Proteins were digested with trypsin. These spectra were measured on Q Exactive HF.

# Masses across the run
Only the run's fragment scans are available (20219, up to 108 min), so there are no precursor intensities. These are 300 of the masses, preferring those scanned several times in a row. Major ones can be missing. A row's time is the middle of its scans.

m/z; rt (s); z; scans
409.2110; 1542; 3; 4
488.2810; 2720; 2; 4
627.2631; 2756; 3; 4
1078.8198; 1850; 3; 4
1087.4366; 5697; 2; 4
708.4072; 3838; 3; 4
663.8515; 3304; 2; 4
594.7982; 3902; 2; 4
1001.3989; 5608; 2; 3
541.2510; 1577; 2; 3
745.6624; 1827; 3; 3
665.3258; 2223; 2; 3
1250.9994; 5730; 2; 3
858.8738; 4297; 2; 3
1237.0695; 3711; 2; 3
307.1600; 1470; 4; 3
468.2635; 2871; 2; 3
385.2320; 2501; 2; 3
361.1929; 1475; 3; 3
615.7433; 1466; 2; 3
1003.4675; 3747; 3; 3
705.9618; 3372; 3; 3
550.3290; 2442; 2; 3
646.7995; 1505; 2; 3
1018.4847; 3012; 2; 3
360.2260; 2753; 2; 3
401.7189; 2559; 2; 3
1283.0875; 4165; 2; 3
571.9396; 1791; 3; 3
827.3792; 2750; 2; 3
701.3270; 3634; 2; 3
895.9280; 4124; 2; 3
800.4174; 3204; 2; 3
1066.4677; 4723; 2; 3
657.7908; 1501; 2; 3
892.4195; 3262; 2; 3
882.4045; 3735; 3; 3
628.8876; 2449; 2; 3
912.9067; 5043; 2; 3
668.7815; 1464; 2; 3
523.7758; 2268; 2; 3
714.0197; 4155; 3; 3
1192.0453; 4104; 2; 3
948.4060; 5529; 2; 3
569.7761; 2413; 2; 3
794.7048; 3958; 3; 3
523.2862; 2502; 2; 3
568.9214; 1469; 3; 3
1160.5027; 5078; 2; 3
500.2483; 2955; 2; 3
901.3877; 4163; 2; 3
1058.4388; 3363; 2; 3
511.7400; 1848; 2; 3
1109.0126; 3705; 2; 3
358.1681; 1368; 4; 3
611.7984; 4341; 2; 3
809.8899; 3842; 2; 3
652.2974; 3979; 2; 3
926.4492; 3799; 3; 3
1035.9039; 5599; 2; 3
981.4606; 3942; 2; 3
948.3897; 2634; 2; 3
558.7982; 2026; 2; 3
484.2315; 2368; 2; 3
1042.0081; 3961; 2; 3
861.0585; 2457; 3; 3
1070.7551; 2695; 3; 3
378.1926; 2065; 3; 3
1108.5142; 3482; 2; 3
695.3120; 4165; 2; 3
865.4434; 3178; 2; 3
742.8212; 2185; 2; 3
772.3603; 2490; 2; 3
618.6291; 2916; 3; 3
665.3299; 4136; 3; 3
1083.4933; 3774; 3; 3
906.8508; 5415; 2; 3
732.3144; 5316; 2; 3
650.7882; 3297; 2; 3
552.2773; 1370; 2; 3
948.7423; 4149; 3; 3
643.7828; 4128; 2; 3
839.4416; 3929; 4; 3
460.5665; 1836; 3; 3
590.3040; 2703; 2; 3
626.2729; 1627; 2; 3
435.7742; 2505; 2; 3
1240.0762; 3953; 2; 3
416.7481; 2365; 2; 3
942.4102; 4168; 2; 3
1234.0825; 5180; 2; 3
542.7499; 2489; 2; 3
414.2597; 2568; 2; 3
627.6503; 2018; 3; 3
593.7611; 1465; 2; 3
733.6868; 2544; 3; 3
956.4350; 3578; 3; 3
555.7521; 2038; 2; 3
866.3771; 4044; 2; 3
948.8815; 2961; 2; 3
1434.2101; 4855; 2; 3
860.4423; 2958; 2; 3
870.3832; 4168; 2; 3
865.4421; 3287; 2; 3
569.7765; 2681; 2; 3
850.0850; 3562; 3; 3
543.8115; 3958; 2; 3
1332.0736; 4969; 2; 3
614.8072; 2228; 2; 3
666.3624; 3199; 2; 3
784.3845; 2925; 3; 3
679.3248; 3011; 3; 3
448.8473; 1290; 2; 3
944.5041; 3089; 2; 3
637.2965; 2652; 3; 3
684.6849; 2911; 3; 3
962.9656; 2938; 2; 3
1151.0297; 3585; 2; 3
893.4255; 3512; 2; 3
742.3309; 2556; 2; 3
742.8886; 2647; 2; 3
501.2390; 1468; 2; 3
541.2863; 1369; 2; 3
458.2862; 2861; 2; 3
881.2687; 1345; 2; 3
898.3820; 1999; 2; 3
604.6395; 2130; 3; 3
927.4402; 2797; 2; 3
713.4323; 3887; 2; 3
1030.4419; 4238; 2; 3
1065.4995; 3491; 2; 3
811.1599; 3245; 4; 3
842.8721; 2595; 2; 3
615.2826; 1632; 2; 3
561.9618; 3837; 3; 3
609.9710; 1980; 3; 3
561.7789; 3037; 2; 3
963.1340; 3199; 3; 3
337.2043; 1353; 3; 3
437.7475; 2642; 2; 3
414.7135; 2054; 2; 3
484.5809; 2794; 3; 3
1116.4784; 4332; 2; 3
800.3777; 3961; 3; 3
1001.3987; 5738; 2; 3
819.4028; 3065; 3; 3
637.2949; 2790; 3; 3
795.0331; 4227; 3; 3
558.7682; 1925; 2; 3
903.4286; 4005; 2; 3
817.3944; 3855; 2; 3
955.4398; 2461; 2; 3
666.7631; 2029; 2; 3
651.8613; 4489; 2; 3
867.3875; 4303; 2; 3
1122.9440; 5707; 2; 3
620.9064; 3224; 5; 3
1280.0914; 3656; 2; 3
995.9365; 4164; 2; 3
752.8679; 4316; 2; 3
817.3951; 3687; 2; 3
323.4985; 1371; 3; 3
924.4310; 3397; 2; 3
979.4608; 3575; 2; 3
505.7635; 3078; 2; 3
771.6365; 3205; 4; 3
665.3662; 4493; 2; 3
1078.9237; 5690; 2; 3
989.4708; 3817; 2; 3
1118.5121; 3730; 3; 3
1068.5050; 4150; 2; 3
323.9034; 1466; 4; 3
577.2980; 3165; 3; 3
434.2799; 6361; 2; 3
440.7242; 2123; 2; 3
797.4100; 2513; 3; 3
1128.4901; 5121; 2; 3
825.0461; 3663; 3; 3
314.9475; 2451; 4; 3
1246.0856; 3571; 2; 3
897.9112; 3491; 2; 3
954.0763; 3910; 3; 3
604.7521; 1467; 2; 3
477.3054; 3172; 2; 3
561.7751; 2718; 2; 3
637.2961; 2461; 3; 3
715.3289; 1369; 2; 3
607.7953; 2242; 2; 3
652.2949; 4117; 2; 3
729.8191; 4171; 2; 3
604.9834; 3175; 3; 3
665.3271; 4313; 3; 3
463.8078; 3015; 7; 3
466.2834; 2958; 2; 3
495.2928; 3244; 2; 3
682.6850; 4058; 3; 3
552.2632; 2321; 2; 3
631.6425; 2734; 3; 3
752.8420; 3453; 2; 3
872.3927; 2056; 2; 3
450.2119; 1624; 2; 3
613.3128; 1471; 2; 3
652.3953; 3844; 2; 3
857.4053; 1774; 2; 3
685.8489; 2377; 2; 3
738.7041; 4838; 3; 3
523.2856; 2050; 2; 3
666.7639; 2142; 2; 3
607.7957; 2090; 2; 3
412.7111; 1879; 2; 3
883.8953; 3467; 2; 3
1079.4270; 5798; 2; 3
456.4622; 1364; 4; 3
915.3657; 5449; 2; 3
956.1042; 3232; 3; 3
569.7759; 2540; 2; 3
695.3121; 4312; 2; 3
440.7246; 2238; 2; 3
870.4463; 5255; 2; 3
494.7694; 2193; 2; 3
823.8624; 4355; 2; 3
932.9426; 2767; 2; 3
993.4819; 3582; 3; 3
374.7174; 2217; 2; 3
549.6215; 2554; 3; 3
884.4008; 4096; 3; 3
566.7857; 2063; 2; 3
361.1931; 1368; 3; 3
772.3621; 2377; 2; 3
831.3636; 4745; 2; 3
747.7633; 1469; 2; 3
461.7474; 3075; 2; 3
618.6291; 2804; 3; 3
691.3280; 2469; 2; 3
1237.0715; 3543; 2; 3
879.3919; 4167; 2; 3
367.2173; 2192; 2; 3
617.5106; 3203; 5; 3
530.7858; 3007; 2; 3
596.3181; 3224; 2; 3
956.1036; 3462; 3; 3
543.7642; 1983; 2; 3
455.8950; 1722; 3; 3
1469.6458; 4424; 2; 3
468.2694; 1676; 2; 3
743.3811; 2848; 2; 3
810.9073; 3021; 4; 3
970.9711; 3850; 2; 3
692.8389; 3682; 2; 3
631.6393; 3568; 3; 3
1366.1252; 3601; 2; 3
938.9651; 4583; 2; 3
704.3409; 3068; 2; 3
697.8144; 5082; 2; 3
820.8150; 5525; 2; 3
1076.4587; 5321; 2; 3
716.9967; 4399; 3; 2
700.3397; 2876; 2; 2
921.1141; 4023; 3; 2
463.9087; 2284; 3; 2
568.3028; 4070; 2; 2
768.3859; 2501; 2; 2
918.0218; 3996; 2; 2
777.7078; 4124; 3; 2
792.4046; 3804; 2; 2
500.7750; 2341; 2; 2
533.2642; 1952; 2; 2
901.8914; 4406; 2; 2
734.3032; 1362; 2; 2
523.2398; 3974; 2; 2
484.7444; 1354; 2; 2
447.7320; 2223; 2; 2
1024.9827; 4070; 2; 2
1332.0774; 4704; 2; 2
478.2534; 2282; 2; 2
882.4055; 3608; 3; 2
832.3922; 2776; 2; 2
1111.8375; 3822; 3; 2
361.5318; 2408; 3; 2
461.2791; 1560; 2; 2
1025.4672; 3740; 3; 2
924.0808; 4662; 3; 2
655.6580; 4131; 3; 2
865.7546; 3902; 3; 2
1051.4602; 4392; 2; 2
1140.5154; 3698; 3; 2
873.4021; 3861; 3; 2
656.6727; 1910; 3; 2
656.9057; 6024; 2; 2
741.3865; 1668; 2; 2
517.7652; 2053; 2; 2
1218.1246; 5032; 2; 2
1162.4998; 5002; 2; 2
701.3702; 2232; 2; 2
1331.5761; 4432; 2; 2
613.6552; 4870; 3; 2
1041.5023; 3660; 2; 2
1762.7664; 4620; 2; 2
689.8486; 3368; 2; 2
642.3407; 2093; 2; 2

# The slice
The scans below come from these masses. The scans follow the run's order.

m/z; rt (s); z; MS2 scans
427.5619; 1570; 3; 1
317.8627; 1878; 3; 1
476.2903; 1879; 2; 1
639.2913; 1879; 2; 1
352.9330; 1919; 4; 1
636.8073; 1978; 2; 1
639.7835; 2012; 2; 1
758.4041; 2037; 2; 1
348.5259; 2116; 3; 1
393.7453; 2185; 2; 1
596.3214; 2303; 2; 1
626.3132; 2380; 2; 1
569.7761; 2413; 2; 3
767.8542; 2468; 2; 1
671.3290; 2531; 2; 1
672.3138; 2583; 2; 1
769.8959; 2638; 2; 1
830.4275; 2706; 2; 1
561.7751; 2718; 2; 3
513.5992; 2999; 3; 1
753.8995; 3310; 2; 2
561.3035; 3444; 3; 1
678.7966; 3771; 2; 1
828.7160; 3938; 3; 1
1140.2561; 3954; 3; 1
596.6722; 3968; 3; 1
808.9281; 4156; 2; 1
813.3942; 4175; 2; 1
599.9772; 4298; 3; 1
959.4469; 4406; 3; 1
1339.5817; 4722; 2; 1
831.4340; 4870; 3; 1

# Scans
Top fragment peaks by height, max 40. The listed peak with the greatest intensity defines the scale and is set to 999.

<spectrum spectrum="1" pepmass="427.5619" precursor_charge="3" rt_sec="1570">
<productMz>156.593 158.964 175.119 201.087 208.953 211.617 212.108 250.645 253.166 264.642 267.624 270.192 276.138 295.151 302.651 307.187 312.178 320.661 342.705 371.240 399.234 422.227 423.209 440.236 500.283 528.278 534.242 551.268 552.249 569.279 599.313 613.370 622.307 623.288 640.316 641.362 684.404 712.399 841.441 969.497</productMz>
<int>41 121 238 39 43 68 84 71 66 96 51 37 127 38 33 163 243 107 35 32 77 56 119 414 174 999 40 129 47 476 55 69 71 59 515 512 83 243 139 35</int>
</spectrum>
First choice: LREEIAEQHR
Confidence: very strong
Interpreted peaks:
156.593: y2^2
175.119: y1
201.087: internal AE
212.108: y3-17^2
253.166: b2-17
264.642: b4^2
270.192: b2
276.138: y4-18^2
295.151: y2-17
312.178: y2
320.661: y5^2
371.240: a3
399.234: b3
422.227: y3-18
423.209: y3-17
440.236: y3
500.283: a4
528.278: b4
551.268: y4-18
552.249: y4-17
569.279: y4
613.370: a5
622.307: y5-18
623.288: y5-17
640.316: y5
641.362: b5
684.404: a6
712.399: b6
841.441: b7
969.497: b8

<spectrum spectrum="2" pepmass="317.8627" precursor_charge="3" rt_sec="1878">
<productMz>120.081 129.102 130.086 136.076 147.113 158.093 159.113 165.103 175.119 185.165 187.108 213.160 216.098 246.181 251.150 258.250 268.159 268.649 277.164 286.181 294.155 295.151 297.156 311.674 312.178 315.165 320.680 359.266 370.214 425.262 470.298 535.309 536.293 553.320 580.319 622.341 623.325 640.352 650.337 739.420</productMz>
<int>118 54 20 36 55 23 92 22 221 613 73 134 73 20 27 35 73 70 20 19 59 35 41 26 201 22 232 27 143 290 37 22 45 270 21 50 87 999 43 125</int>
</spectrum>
First choice: VIVSQLHR
Confidence: very strong
Interpreted peaks:
158.093: y1-17
159.113: internal VS-28
175.119: y1
185.165: a2
187.108: internal VS
213.160: b2
216.098: internal SQ
251.150: internal LH
268.649: y4-17^2
277.164: y4^2
295.151: y2-17
297.156: internal VSQ-18
311.674: y5-18^2
312.178: y2
315.165: internal VSQ
320.680: y5^2
370.214: y6^2
425.262: y3
535.309: y4-18
536.293: y4-17
553.320: y4
622.341: y5-18
623.325: y5-17
640.352: y5
739.420: y6

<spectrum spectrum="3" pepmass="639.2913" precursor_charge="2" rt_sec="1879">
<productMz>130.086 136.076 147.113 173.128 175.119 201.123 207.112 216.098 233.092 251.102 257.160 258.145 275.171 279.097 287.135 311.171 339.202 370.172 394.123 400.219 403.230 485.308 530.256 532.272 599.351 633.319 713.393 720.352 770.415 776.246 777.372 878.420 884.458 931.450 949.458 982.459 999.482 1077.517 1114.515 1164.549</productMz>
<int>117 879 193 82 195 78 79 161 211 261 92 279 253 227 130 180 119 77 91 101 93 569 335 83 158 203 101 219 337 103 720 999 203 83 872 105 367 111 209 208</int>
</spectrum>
First choice: YDDNGNNPIQK
Confidence: very strong
Interpreted peaks:
130.086: y1-17
136.076: immonium Y
147.113: y1
251.102: a2
257.160: y2-18
258.145: y2-17
275.171: y2
279.097: b2
339.202: internal PIQ
394.123: b3
485.308: y4
599.351: y5
713.393: y6
770.415: y7
776.246: b7-17
884.458: y8
982.459: y9-17
999.482: y9
1114.515: y10
Looks chimeric with: ISQATGSTEIDR, 2+, precursor 639.32. Ions: y1 175.119, b2 201.123, b4 400.219, y3 403.230, y4 532.272, y5 633.319, y6 720.352, y7 777.372, y8 878.420, y9 949.458, y10 1077.517, y11 1164.549

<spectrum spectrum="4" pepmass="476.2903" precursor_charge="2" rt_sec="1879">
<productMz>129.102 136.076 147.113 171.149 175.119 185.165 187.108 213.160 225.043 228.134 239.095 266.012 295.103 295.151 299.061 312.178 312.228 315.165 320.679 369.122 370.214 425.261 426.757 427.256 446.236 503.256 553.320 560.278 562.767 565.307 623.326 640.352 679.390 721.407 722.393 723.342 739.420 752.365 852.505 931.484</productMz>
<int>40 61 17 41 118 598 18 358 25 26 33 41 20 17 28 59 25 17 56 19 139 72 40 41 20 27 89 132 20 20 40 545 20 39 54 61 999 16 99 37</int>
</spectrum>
Same neutral mass as scan 2, in a different charge state and at about the same time. The peaks in common include that scan's y1, y2, y3, y4, y5, y5^2, y6 and y6^2.
First choice: VIVSQLHR
Confidence: very strong
Interpreted peaks:
175.119: y1
185.165: a2
187.108: internal VS
213.160: b2
295.151: y2-17
312.178: y2
312.228: b3
315.165: internal VSQ
320.679: y5^2
370.214: y6^2
425.261: y3
426.757: y7^2
427.256: y7^2 13C
553.320: y4
623.326: y5-17
640.352: y5
721.407: y6-18
722.393: y6-17
739.420: y6
852.505: y7

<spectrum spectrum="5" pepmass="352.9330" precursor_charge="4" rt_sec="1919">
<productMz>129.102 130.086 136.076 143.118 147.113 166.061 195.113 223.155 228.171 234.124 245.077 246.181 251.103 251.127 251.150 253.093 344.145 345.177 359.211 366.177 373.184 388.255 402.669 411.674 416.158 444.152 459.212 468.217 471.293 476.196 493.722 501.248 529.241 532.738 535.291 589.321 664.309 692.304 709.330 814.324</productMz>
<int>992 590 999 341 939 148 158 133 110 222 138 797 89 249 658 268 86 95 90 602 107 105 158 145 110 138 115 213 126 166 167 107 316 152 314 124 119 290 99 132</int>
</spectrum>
First choice: LHDYYKDEVVK
Confidence: very strong
Interpreted peaks:
129.102: y1-18
130.086: y1-17
136.076: immonium Y
147.113: y1
223.155: a2
228.171: y2-18
245.077: internal DE
246.181: y2
251.150: b2
253.093: internal HD
344.145: internal DEV
359.211: y6^2
366.177: b3
416.158: internal HDY
459.212: b7-18^2
468.217: b7^2
501.248: a4
529.241: b4
532.738: b8^2
589.321: y5
664.309: a5
692.304: b5

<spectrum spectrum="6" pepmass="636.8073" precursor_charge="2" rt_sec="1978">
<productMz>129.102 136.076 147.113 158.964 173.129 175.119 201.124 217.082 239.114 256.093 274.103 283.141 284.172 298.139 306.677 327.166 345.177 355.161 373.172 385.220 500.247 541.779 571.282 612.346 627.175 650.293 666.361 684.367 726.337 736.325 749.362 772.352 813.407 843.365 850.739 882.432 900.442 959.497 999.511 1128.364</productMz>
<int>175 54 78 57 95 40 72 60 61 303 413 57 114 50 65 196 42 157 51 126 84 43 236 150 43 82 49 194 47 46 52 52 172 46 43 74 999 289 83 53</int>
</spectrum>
First choice: GDTVSEIADTHK
Confidence: very strong
Interpreted peaks:
129.102: y1-18
147.113: y1
173.129: internal TV-28
201.124: internal TV
217.082: internal DT
239.114: internal TH
256.093: b3-18
274.103: b3
284.172: y2
345.177: a4
355.161: b4-18
373.172: b4
385.220: y3
500.247: y4
541.779: y10-18^2
571.282: y5
666.361: y6-18
684.367: y6
813.407: y7
882.432: y8-18
900.442: y8
999.511: y9

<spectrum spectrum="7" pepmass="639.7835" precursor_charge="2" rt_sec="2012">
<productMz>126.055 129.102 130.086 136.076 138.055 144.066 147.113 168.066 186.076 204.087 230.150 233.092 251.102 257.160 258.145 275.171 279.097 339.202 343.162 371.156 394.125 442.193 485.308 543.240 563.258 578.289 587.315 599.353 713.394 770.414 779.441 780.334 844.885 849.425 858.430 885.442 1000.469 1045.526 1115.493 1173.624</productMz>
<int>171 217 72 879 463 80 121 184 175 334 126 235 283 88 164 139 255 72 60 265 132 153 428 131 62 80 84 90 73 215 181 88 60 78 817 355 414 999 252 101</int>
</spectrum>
Relative to scan 3, this peptide measures about 0.98 Da heavier. The peaks in common include scan 3's b2, b3, y1, y2, y4, y5, y6 and y7. Shifted by that mass: that scan's y8 to 885.442, y9 to 1000.469, y10 to 1115.493.
First choice: YDDN[+0.9840]GNNPIQK
Confidence: very strong
Interpreted peaks:
129.102: y1-18
130.086: y1-17
136.076: immonium Y
147.113: y1
251.102: a2
257.160: y2-18
258.145: y2-17
275.171: y2
279.097: b2
339.202: internal PIQ
394.125: b3
485.308: y4
599.353: y5
713.394: y6
770.414: y7
885.442: y8
1000.469: y9
1115.493: y10

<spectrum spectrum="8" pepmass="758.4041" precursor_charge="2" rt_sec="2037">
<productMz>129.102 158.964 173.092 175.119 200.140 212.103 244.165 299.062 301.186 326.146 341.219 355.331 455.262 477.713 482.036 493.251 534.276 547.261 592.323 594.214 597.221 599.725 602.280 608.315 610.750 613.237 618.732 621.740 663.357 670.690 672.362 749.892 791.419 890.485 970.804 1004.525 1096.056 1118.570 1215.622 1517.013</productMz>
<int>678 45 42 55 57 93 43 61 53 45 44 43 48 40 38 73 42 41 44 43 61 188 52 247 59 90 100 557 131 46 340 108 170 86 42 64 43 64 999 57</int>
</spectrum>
First choice: TAKPNNVQAVNFGR
Confidence: very strong
Interpreted peaks:
173.092: b2
175.119: y1
200.140: internal AK
212.103: internal PN
301.186: b3
326.146: internal PNN
493.251: y4
592.323: y5
608.315: y11^2
663.357: y6
672.362: y12^2
749.892: precursor-17^2
791.419: y7
890.485: y8
1004.525: y9
1118.570: y10
1215.622: y11

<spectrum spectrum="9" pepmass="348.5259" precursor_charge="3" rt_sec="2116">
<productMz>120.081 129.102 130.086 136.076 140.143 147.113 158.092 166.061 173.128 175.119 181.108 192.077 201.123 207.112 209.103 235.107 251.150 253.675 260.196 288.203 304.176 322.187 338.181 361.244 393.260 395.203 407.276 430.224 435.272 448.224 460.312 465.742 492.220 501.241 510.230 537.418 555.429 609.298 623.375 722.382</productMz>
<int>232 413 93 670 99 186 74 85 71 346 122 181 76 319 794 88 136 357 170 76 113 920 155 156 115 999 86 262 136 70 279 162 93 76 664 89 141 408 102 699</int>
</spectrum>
First choice: LAHLVDGYR
Confidence: very strong
Interpreted peaks:
136.076: immonium Y
158.092: y1-17
175.119: y1
181.108: internal AH-28
209.103: internal AH
251.150: internal HL
304.176: b3-18
322.187: b3
338.181: y2
395.203: y3
407.276: a4
430.224: y7^2
435.272: b4
465.742: y8^2
492.220: y4-18
510.230: y4
609.298: y5
722.382: y6

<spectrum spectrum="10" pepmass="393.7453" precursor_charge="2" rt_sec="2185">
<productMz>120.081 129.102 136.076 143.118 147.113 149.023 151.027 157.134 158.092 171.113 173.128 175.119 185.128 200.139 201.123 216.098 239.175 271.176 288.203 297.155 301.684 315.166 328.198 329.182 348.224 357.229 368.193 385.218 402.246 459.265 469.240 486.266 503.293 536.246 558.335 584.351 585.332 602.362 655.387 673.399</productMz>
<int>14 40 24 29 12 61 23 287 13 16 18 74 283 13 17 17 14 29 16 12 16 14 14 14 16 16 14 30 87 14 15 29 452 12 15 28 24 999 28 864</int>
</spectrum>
First choice: IAVTNLR
Confidence: very strong
Interpreted peaks:
143.118: internal AV-28
157.134: a2
158.092: y1-17
171.113: internal AV
173.128: internal VT-28
175.119: y1
185.128: b2
201.123: internal VT
216.098: internal TN
271.176: y2-17
288.203: y2
297.155: internal VTN-18
301.684: y5^2
315.166: internal VTN
328.198: y6-18^2
329.182: internal TNL
385.218: y3-17
402.246: y3
486.266: y4-17
503.293: y4
584.351: y5-18
585.332: y5-17
602.362: y5
655.387: y6-18
673.399: y6

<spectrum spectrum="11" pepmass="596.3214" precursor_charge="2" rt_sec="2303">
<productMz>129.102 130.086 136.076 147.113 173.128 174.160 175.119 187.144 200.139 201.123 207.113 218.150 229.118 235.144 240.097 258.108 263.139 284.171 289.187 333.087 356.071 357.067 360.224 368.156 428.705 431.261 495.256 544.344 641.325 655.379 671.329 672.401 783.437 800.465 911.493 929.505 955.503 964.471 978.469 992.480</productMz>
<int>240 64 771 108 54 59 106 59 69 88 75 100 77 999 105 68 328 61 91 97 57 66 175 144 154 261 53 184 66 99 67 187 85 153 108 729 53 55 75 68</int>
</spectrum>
First choice: YVEQQLAAAAK
Confidence: very strong
Interpreted peaks:
129.102: y1-18
130.086: y1-17
136.076: immonium Y
147.113: y1
200.139: y2-18
201.123: y2-17
218.150: y2
229.118: internal VE
235.144: a2
240.097: internal EQ-18
258.108: internal EQ
263.139: b2
289.187: y3
360.224: y4
431.261: y5
544.344: y6
655.379: y7-17
672.401: y7
783.437: y8-17
800.465: y8
911.493: y9-18
929.505: y9

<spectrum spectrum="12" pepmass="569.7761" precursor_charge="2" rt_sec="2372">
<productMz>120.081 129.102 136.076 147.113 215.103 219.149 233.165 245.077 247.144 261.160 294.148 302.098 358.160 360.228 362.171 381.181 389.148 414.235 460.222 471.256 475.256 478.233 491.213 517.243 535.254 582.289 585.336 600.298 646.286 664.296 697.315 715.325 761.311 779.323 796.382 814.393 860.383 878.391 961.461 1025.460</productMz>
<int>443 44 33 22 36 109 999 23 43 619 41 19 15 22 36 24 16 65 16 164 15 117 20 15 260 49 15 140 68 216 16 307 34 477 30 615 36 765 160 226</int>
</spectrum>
First choice: IFVDEGPSM[+15.9949]K
Confidence: very strong
Interpreted peaks:
120.081: immonium F
129.102: y1-18
147.113: y1
215.103: internal VD
219.149: internal FV-28
233.165: a2
245.077: internal DE
247.144: internal FV
261.160: b2
294.148: y2
302.098: internal DEG
360.228: b3
362.171: internal FVD
381.181: y3
389.148: internal GPSM[+15.9949]
414.235: y4-64
460.222: y4-18
471.256: y5-64
475.256: b4
478.233: y4
491.213: internal FVDE
517.243: y5-18
535.254: y5
600.298: y6-64
646.286: y6-18
664.296: y6
715.325: y7-64
761.311: y7-18
779.323: y7
814.393: y8-64
860.383: y8-18
878.391: y8
961.461: y9-64
1025.460: y9

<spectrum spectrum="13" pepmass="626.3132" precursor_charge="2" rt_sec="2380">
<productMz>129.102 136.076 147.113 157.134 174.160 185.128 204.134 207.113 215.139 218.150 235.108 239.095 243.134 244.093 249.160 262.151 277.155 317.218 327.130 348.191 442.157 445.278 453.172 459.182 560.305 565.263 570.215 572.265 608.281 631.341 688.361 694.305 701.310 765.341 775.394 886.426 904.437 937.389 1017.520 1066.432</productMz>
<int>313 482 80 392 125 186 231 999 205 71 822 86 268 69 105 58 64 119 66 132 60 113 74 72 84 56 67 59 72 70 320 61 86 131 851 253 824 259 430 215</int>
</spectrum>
First choice: AYIESGADQIGK
Confidence: very strong
Interpreted peaks:
129.102: y1-18
136.076: immonium Y
147.113: y1
204.134: y2
207.113: a2
215.139: internal IE-28
235.108: b2
243.134: internal IE
244.093: internal DQ
249.160: internal YI-28
277.155: internal YI
317.218: y3
348.191: b3
445.278: y4
560.305: y5
631.341: y6
688.361: y7
775.394: y8
886.426: y9-18
904.437: y9
1017.520: y10

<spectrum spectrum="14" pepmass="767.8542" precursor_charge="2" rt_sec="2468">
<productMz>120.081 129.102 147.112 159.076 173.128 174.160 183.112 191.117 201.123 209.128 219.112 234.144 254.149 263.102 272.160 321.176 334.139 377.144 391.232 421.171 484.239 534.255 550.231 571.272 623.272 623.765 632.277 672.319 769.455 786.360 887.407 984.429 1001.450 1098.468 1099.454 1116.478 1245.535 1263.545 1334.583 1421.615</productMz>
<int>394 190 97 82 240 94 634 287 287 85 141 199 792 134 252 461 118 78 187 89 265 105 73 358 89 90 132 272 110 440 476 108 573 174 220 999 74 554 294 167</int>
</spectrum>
First choice: LSAFDNTNTSYSSK
Confidence: very strong
Interpreted peaks:
120.081: immonium F
129.102: y1-18
147.112: y1
159.076: internal SA
173.128: a2
183.112: b2-18
191.117: internal AF-28
201.123: b2
219.112: internal AF
234.144: y2
254.149: b3-18
263.102: internal FD
272.160: b3
321.176: y3
334.139: internal AFD
377.144: internal FDN
421.171: internal SAFD
484.239: y4
534.255: b5
550.231: y10-17^2
571.272: y5
623.272: y11-18^2
623.765: y11-17^2
632.277: y11^2
672.319: y6
786.360: y7
887.407: y8
984.429: y9-17
1001.450: y9
1098.468: y10-18
1099.454: y10-17
1116.478: y10
1245.535: y11-18
1263.545: y11
1334.583: y12
1421.615: y13

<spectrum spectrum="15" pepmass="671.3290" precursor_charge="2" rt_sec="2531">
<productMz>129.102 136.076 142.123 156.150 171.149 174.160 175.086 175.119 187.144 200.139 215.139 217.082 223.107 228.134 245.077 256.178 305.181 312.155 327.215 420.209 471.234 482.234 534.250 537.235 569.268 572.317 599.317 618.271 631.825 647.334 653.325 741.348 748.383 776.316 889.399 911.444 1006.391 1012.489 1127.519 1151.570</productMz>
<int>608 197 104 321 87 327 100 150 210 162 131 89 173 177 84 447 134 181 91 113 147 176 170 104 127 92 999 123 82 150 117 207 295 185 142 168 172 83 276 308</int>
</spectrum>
First choice: LTDTYTLNN[+0.9840]GTK
Confidence: very strong
Interpreted peaks:
129.102: y1-18
136.076: immonium Y
187.144: a2
215.139: b2
305.181: y3
312.155: b3-18
420.209: y4
534.250: y5
647.334: y6
748.383: y7
911.444: y8
1012.489: y9
1127.519: y10

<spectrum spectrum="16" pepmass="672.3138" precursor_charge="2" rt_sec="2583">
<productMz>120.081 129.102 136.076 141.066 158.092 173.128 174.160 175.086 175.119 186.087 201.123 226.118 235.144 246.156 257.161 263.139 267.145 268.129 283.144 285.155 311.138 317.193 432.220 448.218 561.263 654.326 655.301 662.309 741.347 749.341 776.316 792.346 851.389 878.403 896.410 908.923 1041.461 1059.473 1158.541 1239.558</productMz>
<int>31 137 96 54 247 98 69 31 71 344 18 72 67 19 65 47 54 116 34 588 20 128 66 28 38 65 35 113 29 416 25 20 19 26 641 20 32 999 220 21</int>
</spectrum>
First choice: NAVYFSTEDAAR
Confidence: very strong
Interpreted peaks:
120.081: immonium F
136.076: immonium Y
158.092: a2
175.119: y1
186.087: b2
235.144: internal VY-28
246.156: y2
257.161: a3
263.139: internal VY
267.145: b3-18
268.129: b3-17
283.144: internal YF-28
285.155: b3
311.138: internal YF
317.193: y3
432.220: y4
448.218: b4
561.263: y5
662.309: y6
749.341: y7
878.403: y8-18
896.410: y8
1041.461: y9-18
1059.473: y9
1158.541: y10

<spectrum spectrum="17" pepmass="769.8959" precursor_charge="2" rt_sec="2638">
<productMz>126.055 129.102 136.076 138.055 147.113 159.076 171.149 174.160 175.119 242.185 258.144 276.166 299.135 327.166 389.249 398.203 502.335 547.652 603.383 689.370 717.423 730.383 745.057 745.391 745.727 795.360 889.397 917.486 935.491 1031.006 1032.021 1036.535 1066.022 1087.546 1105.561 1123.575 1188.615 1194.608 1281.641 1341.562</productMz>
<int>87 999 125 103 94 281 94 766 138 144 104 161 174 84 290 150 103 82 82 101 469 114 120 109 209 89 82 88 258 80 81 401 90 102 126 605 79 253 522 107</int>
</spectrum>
First choice: TGVSASTW[+31.9898]NTIITR
Confidence: strong
Interpreted peaks:
159.076: b2
175.119: y1
258.144: b3
276.166: y2
327.166: b4-18
389.249: y3
398.203: b5-18
502.335: y4
603.383: y5
717.423: y6
917.486: y7-18
935.491: y7
1036.535: y8
1105.561: y9-18
1123.575: y9
1194.608: y10
1281.641: y11

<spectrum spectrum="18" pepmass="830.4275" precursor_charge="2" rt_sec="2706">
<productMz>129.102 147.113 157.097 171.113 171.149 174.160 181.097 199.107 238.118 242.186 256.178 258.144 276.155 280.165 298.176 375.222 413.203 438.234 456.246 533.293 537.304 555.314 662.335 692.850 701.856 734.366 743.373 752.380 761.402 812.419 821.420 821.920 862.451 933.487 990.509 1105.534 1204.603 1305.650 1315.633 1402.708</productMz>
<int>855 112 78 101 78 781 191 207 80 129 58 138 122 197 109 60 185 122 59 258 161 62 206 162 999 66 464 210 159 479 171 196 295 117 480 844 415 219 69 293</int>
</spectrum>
First choice: VGTPTVDGATVEGTVEK
Confidence: very strong
Interpreted peaks:
129.102: a2
147.113: y1
157.097: b2
171.113: internal TP-28
181.097: internal TP-18
199.107: internal TP
258.144: b3
276.155: y2
280.165: internal PTV-18
298.176: internal PTV
375.222: y3
413.203: internal PTVD
438.234: b5-18
456.246: b5
533.293: y5
537.304: b6-18
555.314: b6
662.335: y6
692.850: y14-18^2
701.856: y14^2
743.373: y15-18^2
752.380: y15^2
761.402: y7
821.420: precursor-18^2
821.920: precursor-18^2 13C
862.451: y8
933.487: y9
990.509: y10
1105.534: y11
1204.603: y12
1305.650: y13
1402.708: y14

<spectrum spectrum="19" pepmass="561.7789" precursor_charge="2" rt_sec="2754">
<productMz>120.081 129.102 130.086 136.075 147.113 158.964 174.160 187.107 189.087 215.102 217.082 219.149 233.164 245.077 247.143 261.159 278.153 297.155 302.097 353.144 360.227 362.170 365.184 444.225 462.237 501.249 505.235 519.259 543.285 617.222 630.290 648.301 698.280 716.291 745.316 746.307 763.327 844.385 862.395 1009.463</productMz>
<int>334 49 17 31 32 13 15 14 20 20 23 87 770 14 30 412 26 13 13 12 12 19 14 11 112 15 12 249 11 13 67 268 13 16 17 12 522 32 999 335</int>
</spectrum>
Against scan 12, the neutral mass is about 15.99 Da lighter. The peaks in common include scan 12's b2, b3 and y1. Shifted by that mass: scan 12's y2 to 278.153, y3 to 365.184, y4 to 462.237, y5 to 519.259, y6 to 648.301.
First choice: IFVDEGPSMK
Confidence: very strong
Interpreted peaks:
120.081: immonium F
129.102: y1-18
130.086: y1-17
147.113: y1
187.107: internal VD-28
215.102: internal VD
217.082: internal DE-28
219.149: internal FV-28
233.164: a2
245.077: internal DE
247.143: internal FV
261.159: b2
278.153: y2
302.097: internal DEG
360.227: b3
362.170: internal FVD
365.184: y3
444.225: y4-18
462.237: y4
501.249: y5-18
505.235: y9^2
519.259: y5
630.290: y6-18
648.301: y6
745.316: y7-18
746.307: y7-17
763.327: y7
844.385: y8-18
862.395: y8
1009.463: y9

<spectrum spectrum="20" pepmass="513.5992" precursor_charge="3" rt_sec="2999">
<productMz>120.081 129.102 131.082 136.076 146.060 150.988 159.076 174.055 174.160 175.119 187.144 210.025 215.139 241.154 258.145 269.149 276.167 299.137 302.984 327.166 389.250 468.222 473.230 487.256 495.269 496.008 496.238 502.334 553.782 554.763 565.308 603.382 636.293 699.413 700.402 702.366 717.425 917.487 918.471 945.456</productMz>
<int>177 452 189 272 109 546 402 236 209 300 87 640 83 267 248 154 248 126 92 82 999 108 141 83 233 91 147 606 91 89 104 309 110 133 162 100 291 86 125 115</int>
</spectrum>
Same neutral mass as scan 17, at another charge, but 6 min later. Recurring here: that scan's b2, b3, y1, y2, y3, y4, y5 and y6.
First choice: TGVSASTW[+31.9898]NTIITR
Confidence: strong
Interpreted peaks:
131.082: a2
159.076: b2
175.119: y1
187.144: internal TI-28
215.139: internal TI
258.145: b3
276.167: y2
327.166: b4-18
389.250: y3
502.334: y4
553.782: y9-17^2
603.382: y5
699.413: y6-18
700.402: y6-17
717.425: y6
917.487: y7-18
918.471: y7-17

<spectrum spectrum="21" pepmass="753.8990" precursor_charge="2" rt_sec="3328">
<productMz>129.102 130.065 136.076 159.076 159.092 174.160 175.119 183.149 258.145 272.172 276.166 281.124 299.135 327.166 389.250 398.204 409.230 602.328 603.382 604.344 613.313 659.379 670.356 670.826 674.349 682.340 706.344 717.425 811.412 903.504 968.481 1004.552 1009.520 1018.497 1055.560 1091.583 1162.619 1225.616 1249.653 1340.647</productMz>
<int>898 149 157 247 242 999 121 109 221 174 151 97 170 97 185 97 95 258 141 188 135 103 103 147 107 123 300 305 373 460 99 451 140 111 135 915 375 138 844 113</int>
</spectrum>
Relative to scan 20, the neutral mass is about 31.99 Da lighter. The peaks in common include scan 20's b2, b3, y1, y2, y3, y5 and y6.
First choice: TGVSASTWNTIITR
Confidence: very strong
Interpreted peaks:
159.076: b2
159.092: immonium W
175.119: y1
258.145: b3
276.166: y2
327.166: b4-18
389.250: y3
398.204: b5-18
603.382: y5
717.425: y6
903.504: y7
1004.552: y8
1091.583: y9
1162.619: y10
1249.653: y11

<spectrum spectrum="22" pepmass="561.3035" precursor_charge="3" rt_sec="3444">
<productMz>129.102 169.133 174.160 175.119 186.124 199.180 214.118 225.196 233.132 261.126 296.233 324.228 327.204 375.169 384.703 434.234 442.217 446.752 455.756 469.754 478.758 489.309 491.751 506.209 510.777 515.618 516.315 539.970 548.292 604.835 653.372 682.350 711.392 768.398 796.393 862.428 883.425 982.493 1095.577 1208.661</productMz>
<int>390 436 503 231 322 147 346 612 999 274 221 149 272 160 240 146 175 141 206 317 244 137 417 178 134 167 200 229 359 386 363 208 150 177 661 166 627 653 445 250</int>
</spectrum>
First choice: M[+15.9949]INVLLVDDHELVR
Confidence: very strong
Interpreted peaks:
175.119: y1
186.124: internal NV-28
214.118: internal NV
233.132: a2
261.126: b2
327.204: internal INV
375.169: b3
384.703: y6^2
442.217: y7^2
491.751: y8^2
516.315: y4
539.970: precursor-64^3
548.292: y9^2
604.835: y10^2
653.372: y5
711.392: y12^2
768.398: y6
883.425: y7
982.493: y8
1095.577: y9
1208.661: y10

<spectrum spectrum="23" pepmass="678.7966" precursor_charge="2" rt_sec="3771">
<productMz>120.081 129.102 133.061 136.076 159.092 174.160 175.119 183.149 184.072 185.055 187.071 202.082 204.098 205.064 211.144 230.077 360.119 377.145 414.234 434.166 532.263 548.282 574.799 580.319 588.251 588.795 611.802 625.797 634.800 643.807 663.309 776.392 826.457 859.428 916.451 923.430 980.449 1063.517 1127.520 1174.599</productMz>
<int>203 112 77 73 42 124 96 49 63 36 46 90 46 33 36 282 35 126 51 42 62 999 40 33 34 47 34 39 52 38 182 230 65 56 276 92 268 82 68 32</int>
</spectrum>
First choice: NDFGM[+15.9949]LDPFER
Confidence: very strong
Interpreted peaks:
120.081: immonium F
175.119: y1
202.082: a2
205.064: internal GM[+15.9949]
230.077: b2
360.119: b3-17
377.145: b3
434.166: b4
548.282: y4
663.309: y5
776.392: y6
859.428: y7-64
916.451: y8-64
923.430: y7
980.449: y8
1063.517: y9-64
1127.520: y9

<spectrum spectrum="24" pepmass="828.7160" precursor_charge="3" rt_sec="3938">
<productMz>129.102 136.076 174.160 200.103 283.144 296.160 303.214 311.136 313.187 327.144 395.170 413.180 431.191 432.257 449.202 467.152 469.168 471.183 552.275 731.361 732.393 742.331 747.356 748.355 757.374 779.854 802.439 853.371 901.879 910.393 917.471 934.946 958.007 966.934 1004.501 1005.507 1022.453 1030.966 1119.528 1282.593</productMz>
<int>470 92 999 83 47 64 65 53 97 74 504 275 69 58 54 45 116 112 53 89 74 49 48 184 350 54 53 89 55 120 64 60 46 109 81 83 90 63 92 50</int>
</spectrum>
First choice: [-17.0265]-QLAQQLNM[+15.9949]EFYDSDQEIEKR
Confidence: very strong
Interpreted peaks:
136.076: immonium Y
296.160: b3
303.214: y2
313.187: internal LAQ
432.257: y3
552.275: b5
779.854: y12^2
802.439: y6
853.371: y13^2
901.879: y14-17^2
910.393: y14^2
917.471: y7
966.934: y15^2
1004.501: y8
1005.507: y8 13C
1022.453: y16-17^2
1030.966: y16^2
1119.528: y9
1282.593: y10

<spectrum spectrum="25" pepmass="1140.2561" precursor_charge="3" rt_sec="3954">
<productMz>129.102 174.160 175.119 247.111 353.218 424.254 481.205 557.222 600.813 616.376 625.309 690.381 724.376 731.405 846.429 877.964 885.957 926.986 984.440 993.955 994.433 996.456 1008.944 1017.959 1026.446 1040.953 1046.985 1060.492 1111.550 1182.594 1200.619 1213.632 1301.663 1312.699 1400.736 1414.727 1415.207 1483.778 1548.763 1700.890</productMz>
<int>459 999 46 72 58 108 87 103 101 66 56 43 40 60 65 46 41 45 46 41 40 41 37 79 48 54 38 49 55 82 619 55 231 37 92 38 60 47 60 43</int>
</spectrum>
First choice: VAAFSIPGYHAVVTGTQAVM[+15.9949]VTPASVDDVQTIR at M+2
Confidence: strong
Interpreted peaks:
175.119: y1
600.813: y11^2
616.376: y5
625.309: internal PGYHAV
731.405: y6
846.429: y7
885.957: b18^2
926.986: b19-17^2
1200.619: y11
1213.632: b12
1301.663: y12
1312.699: b13
1400.736: y13
1414.727: y27^2
1483.778: y14-64

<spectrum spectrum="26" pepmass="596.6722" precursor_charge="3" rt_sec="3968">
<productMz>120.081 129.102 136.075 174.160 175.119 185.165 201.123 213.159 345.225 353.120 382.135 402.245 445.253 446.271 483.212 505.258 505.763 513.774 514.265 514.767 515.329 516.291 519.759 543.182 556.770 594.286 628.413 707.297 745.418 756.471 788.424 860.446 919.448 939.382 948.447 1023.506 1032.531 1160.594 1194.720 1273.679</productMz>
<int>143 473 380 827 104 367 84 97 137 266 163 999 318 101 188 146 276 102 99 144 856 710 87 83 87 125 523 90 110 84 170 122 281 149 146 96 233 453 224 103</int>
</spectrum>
First choice: VIDEHPIDLQILGIGR
Confidence: very strong
Interpreted peaks:
175.119: y1
185.165: a2
213.159: b2
345.225: y3
382.135: internal DEH
402.245: y4
515.329: y5
594.286: b5
628.413: y6
756.471: y7
788.424: y14^2
919.448: b8
1032.531: b9
1160.594: b10
1194.720: y11
1273.679: b11

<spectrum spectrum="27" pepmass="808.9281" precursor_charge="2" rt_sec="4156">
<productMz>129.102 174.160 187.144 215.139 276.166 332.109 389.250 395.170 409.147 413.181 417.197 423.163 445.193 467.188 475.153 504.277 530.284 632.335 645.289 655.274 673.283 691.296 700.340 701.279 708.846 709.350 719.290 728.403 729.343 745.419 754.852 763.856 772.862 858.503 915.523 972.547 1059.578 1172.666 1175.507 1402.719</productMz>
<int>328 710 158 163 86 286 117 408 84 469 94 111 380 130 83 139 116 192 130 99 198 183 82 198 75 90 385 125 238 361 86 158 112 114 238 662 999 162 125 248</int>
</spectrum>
First choice: ITDDLSGGILQDITR
Confidence: very strong
Interpreted peaks:
187.144: a2
215.139: b2
276.166: y2
332.109: internal TDD
389.250: y3
417.197: a4
445.193: b4
504.277: y4
632.335: y5
745.419: y6
858.503: y7
915.523: y8
972.547: y9
1059.578: y10
1172.666: y11
1402.719: y13

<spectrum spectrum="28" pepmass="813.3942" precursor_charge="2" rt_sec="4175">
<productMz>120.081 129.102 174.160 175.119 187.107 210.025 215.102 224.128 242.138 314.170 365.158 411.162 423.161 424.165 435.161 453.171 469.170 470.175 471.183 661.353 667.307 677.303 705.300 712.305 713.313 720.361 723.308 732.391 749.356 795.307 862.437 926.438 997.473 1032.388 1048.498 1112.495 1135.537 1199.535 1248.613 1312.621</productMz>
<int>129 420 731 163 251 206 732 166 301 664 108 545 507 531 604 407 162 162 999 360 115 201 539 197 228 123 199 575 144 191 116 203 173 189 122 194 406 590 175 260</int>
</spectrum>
First choice: DVVISDALTFM[+15.9949]AGDR
Confidence: very strong
Interpreted peaks:
120.081: immonium F
175.119: y1
187.107: a2
215.102: b2
314.170: b3
712.305: y6
749.356: y7-64
862.437: y8-64
926.438: y8
997.473: y9
1048.498: y10-64
1112.495: y10
1135.537: y11-64
1199.535: y11
1248.613: y12-64
1312.621: y12

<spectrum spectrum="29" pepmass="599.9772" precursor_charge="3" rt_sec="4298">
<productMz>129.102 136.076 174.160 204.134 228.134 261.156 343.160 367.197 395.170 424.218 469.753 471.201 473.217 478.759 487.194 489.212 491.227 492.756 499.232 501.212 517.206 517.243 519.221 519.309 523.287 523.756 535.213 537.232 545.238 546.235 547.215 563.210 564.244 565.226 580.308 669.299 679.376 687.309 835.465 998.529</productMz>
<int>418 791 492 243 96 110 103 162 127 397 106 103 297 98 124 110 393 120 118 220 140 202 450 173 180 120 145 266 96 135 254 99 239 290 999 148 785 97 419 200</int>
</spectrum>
First choice: INDWASIYGVVGVGYGK
Confidence: very strong
Interpreted peaks:
129.102: y1-18
136.076: immonium Y
204.134: y2
228.134: b2
343.160: b3
367.197: y3
424.218: y4
487.194: internal NDWA
523.287: y5
580.308: y6
669.299: b6-18
679.376: y7
687.309: b6
835.465: y9
998.529: y10

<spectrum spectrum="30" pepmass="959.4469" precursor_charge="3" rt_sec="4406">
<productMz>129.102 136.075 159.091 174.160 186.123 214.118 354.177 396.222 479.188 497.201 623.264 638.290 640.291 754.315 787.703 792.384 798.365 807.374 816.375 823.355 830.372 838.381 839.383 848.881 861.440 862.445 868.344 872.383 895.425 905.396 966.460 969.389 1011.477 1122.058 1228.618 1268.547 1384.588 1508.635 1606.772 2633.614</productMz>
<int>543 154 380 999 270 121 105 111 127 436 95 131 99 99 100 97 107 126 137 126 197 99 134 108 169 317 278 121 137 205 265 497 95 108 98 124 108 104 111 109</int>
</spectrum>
First choice: NVTVDEVNGTVVYTDWLTDDGTM[+15.9949]TGR at M+2
Confidence: weak
Interpreted peaks:
136.075: immonium Y
159.091: immonium W
186.123: a2
214.118: b2
396.222: b4-18
638.290: y6
640.291: b6-18
868.344: y8
905.396: y9-64
969.389: y9
1011.477: b10-18
1268.547: y11

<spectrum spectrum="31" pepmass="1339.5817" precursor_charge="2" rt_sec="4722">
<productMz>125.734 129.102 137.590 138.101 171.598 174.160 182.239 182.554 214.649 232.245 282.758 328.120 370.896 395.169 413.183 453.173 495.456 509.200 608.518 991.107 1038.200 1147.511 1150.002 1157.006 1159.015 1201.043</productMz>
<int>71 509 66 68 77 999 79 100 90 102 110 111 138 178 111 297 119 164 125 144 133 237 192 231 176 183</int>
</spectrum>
First choice: none found

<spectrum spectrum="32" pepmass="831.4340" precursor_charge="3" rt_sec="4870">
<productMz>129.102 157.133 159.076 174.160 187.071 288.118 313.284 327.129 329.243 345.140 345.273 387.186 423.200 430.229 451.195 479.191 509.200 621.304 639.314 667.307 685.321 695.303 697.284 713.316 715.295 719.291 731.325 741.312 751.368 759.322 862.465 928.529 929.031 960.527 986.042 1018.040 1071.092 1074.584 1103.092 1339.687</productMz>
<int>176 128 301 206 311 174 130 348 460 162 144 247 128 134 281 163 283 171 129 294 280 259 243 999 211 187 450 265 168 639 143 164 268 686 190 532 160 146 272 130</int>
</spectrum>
First choice: DATGIDPVSLIAFDKVVM[+15.9949]TADAVK
Confidence: strong
Interpreted peaks:
129.102: y1-18
159.076: a2
187.071: b2
288.118: b3
327.129: b4-18
345.140: b4
387.186: internal TGID
751.368: y7
862.465: y16^2
928.529: y18-64^2
929.031: y18-64^2 13C
960.527: y18^2
986.042: y19-64^2
1018.040: y19^2
1071.092: y21-64^2
1074.584: y20^2
1103.092: y21^2
1339.687: y12

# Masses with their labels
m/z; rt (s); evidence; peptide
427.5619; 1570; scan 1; LREEIAEQHR
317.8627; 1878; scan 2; VIVSQLHR
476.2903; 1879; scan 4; VIVSQLHR
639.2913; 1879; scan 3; YDDNGNNPIQK
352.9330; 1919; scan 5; LHDYYKDEVVK
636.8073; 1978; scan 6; GDTVSEIADTHK
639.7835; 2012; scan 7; YDDN[+0.9840]GNNPIQK
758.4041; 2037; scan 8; TAKPNNVQAVNFGR
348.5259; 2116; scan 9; LAHLVDGYR
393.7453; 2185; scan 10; IAVTNLR
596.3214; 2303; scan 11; YVEQQLAAAAK
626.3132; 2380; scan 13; AYIESGADQIGK
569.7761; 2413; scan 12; IFVDEGPSM[+15.9949]K
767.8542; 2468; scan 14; LSAFDNTNTSYSSK
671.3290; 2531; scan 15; LTDTYTLNN[+0.9840]GTK
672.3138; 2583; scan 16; NAVYFSTEDAAR
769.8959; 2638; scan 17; TGVSASTW[+31.9898]NTIITR
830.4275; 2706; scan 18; VGTPTVDGATVEGTVEK
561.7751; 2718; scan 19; IFVDEGPSMK
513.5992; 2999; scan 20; TGVSASTW[+31.9898]NTIITR
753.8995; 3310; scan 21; TGVSASTWNTIITR
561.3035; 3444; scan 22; M[+15.9949]INVLLVDDHELVR
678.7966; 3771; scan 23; NDFGM[+15.9949]LDPFER
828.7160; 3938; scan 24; [-17.0265]-QLAQQLNM[+15.9949]EFYDSDQEIEKR
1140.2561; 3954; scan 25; VAAFSIPGYHAVVTGTQAVM[+15.9949]VTPASVDDVQTIR at M+2
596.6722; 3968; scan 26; VIDEHPIDLQILGIGR
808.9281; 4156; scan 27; ITDDLSGGILQDITR
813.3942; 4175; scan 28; DVVISDALTFM[+15.9949]AGDR
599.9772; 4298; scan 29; INDWASIYGVVGVGYGK
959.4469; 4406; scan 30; NVTVDEVNGTVVYTDWLTDDGTM[+15.9949]TGR at M+2 (uncertain)
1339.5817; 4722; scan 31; not assigned
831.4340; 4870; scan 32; DATGIDPVSLIAFDKVVM[+15.9949]TADAVK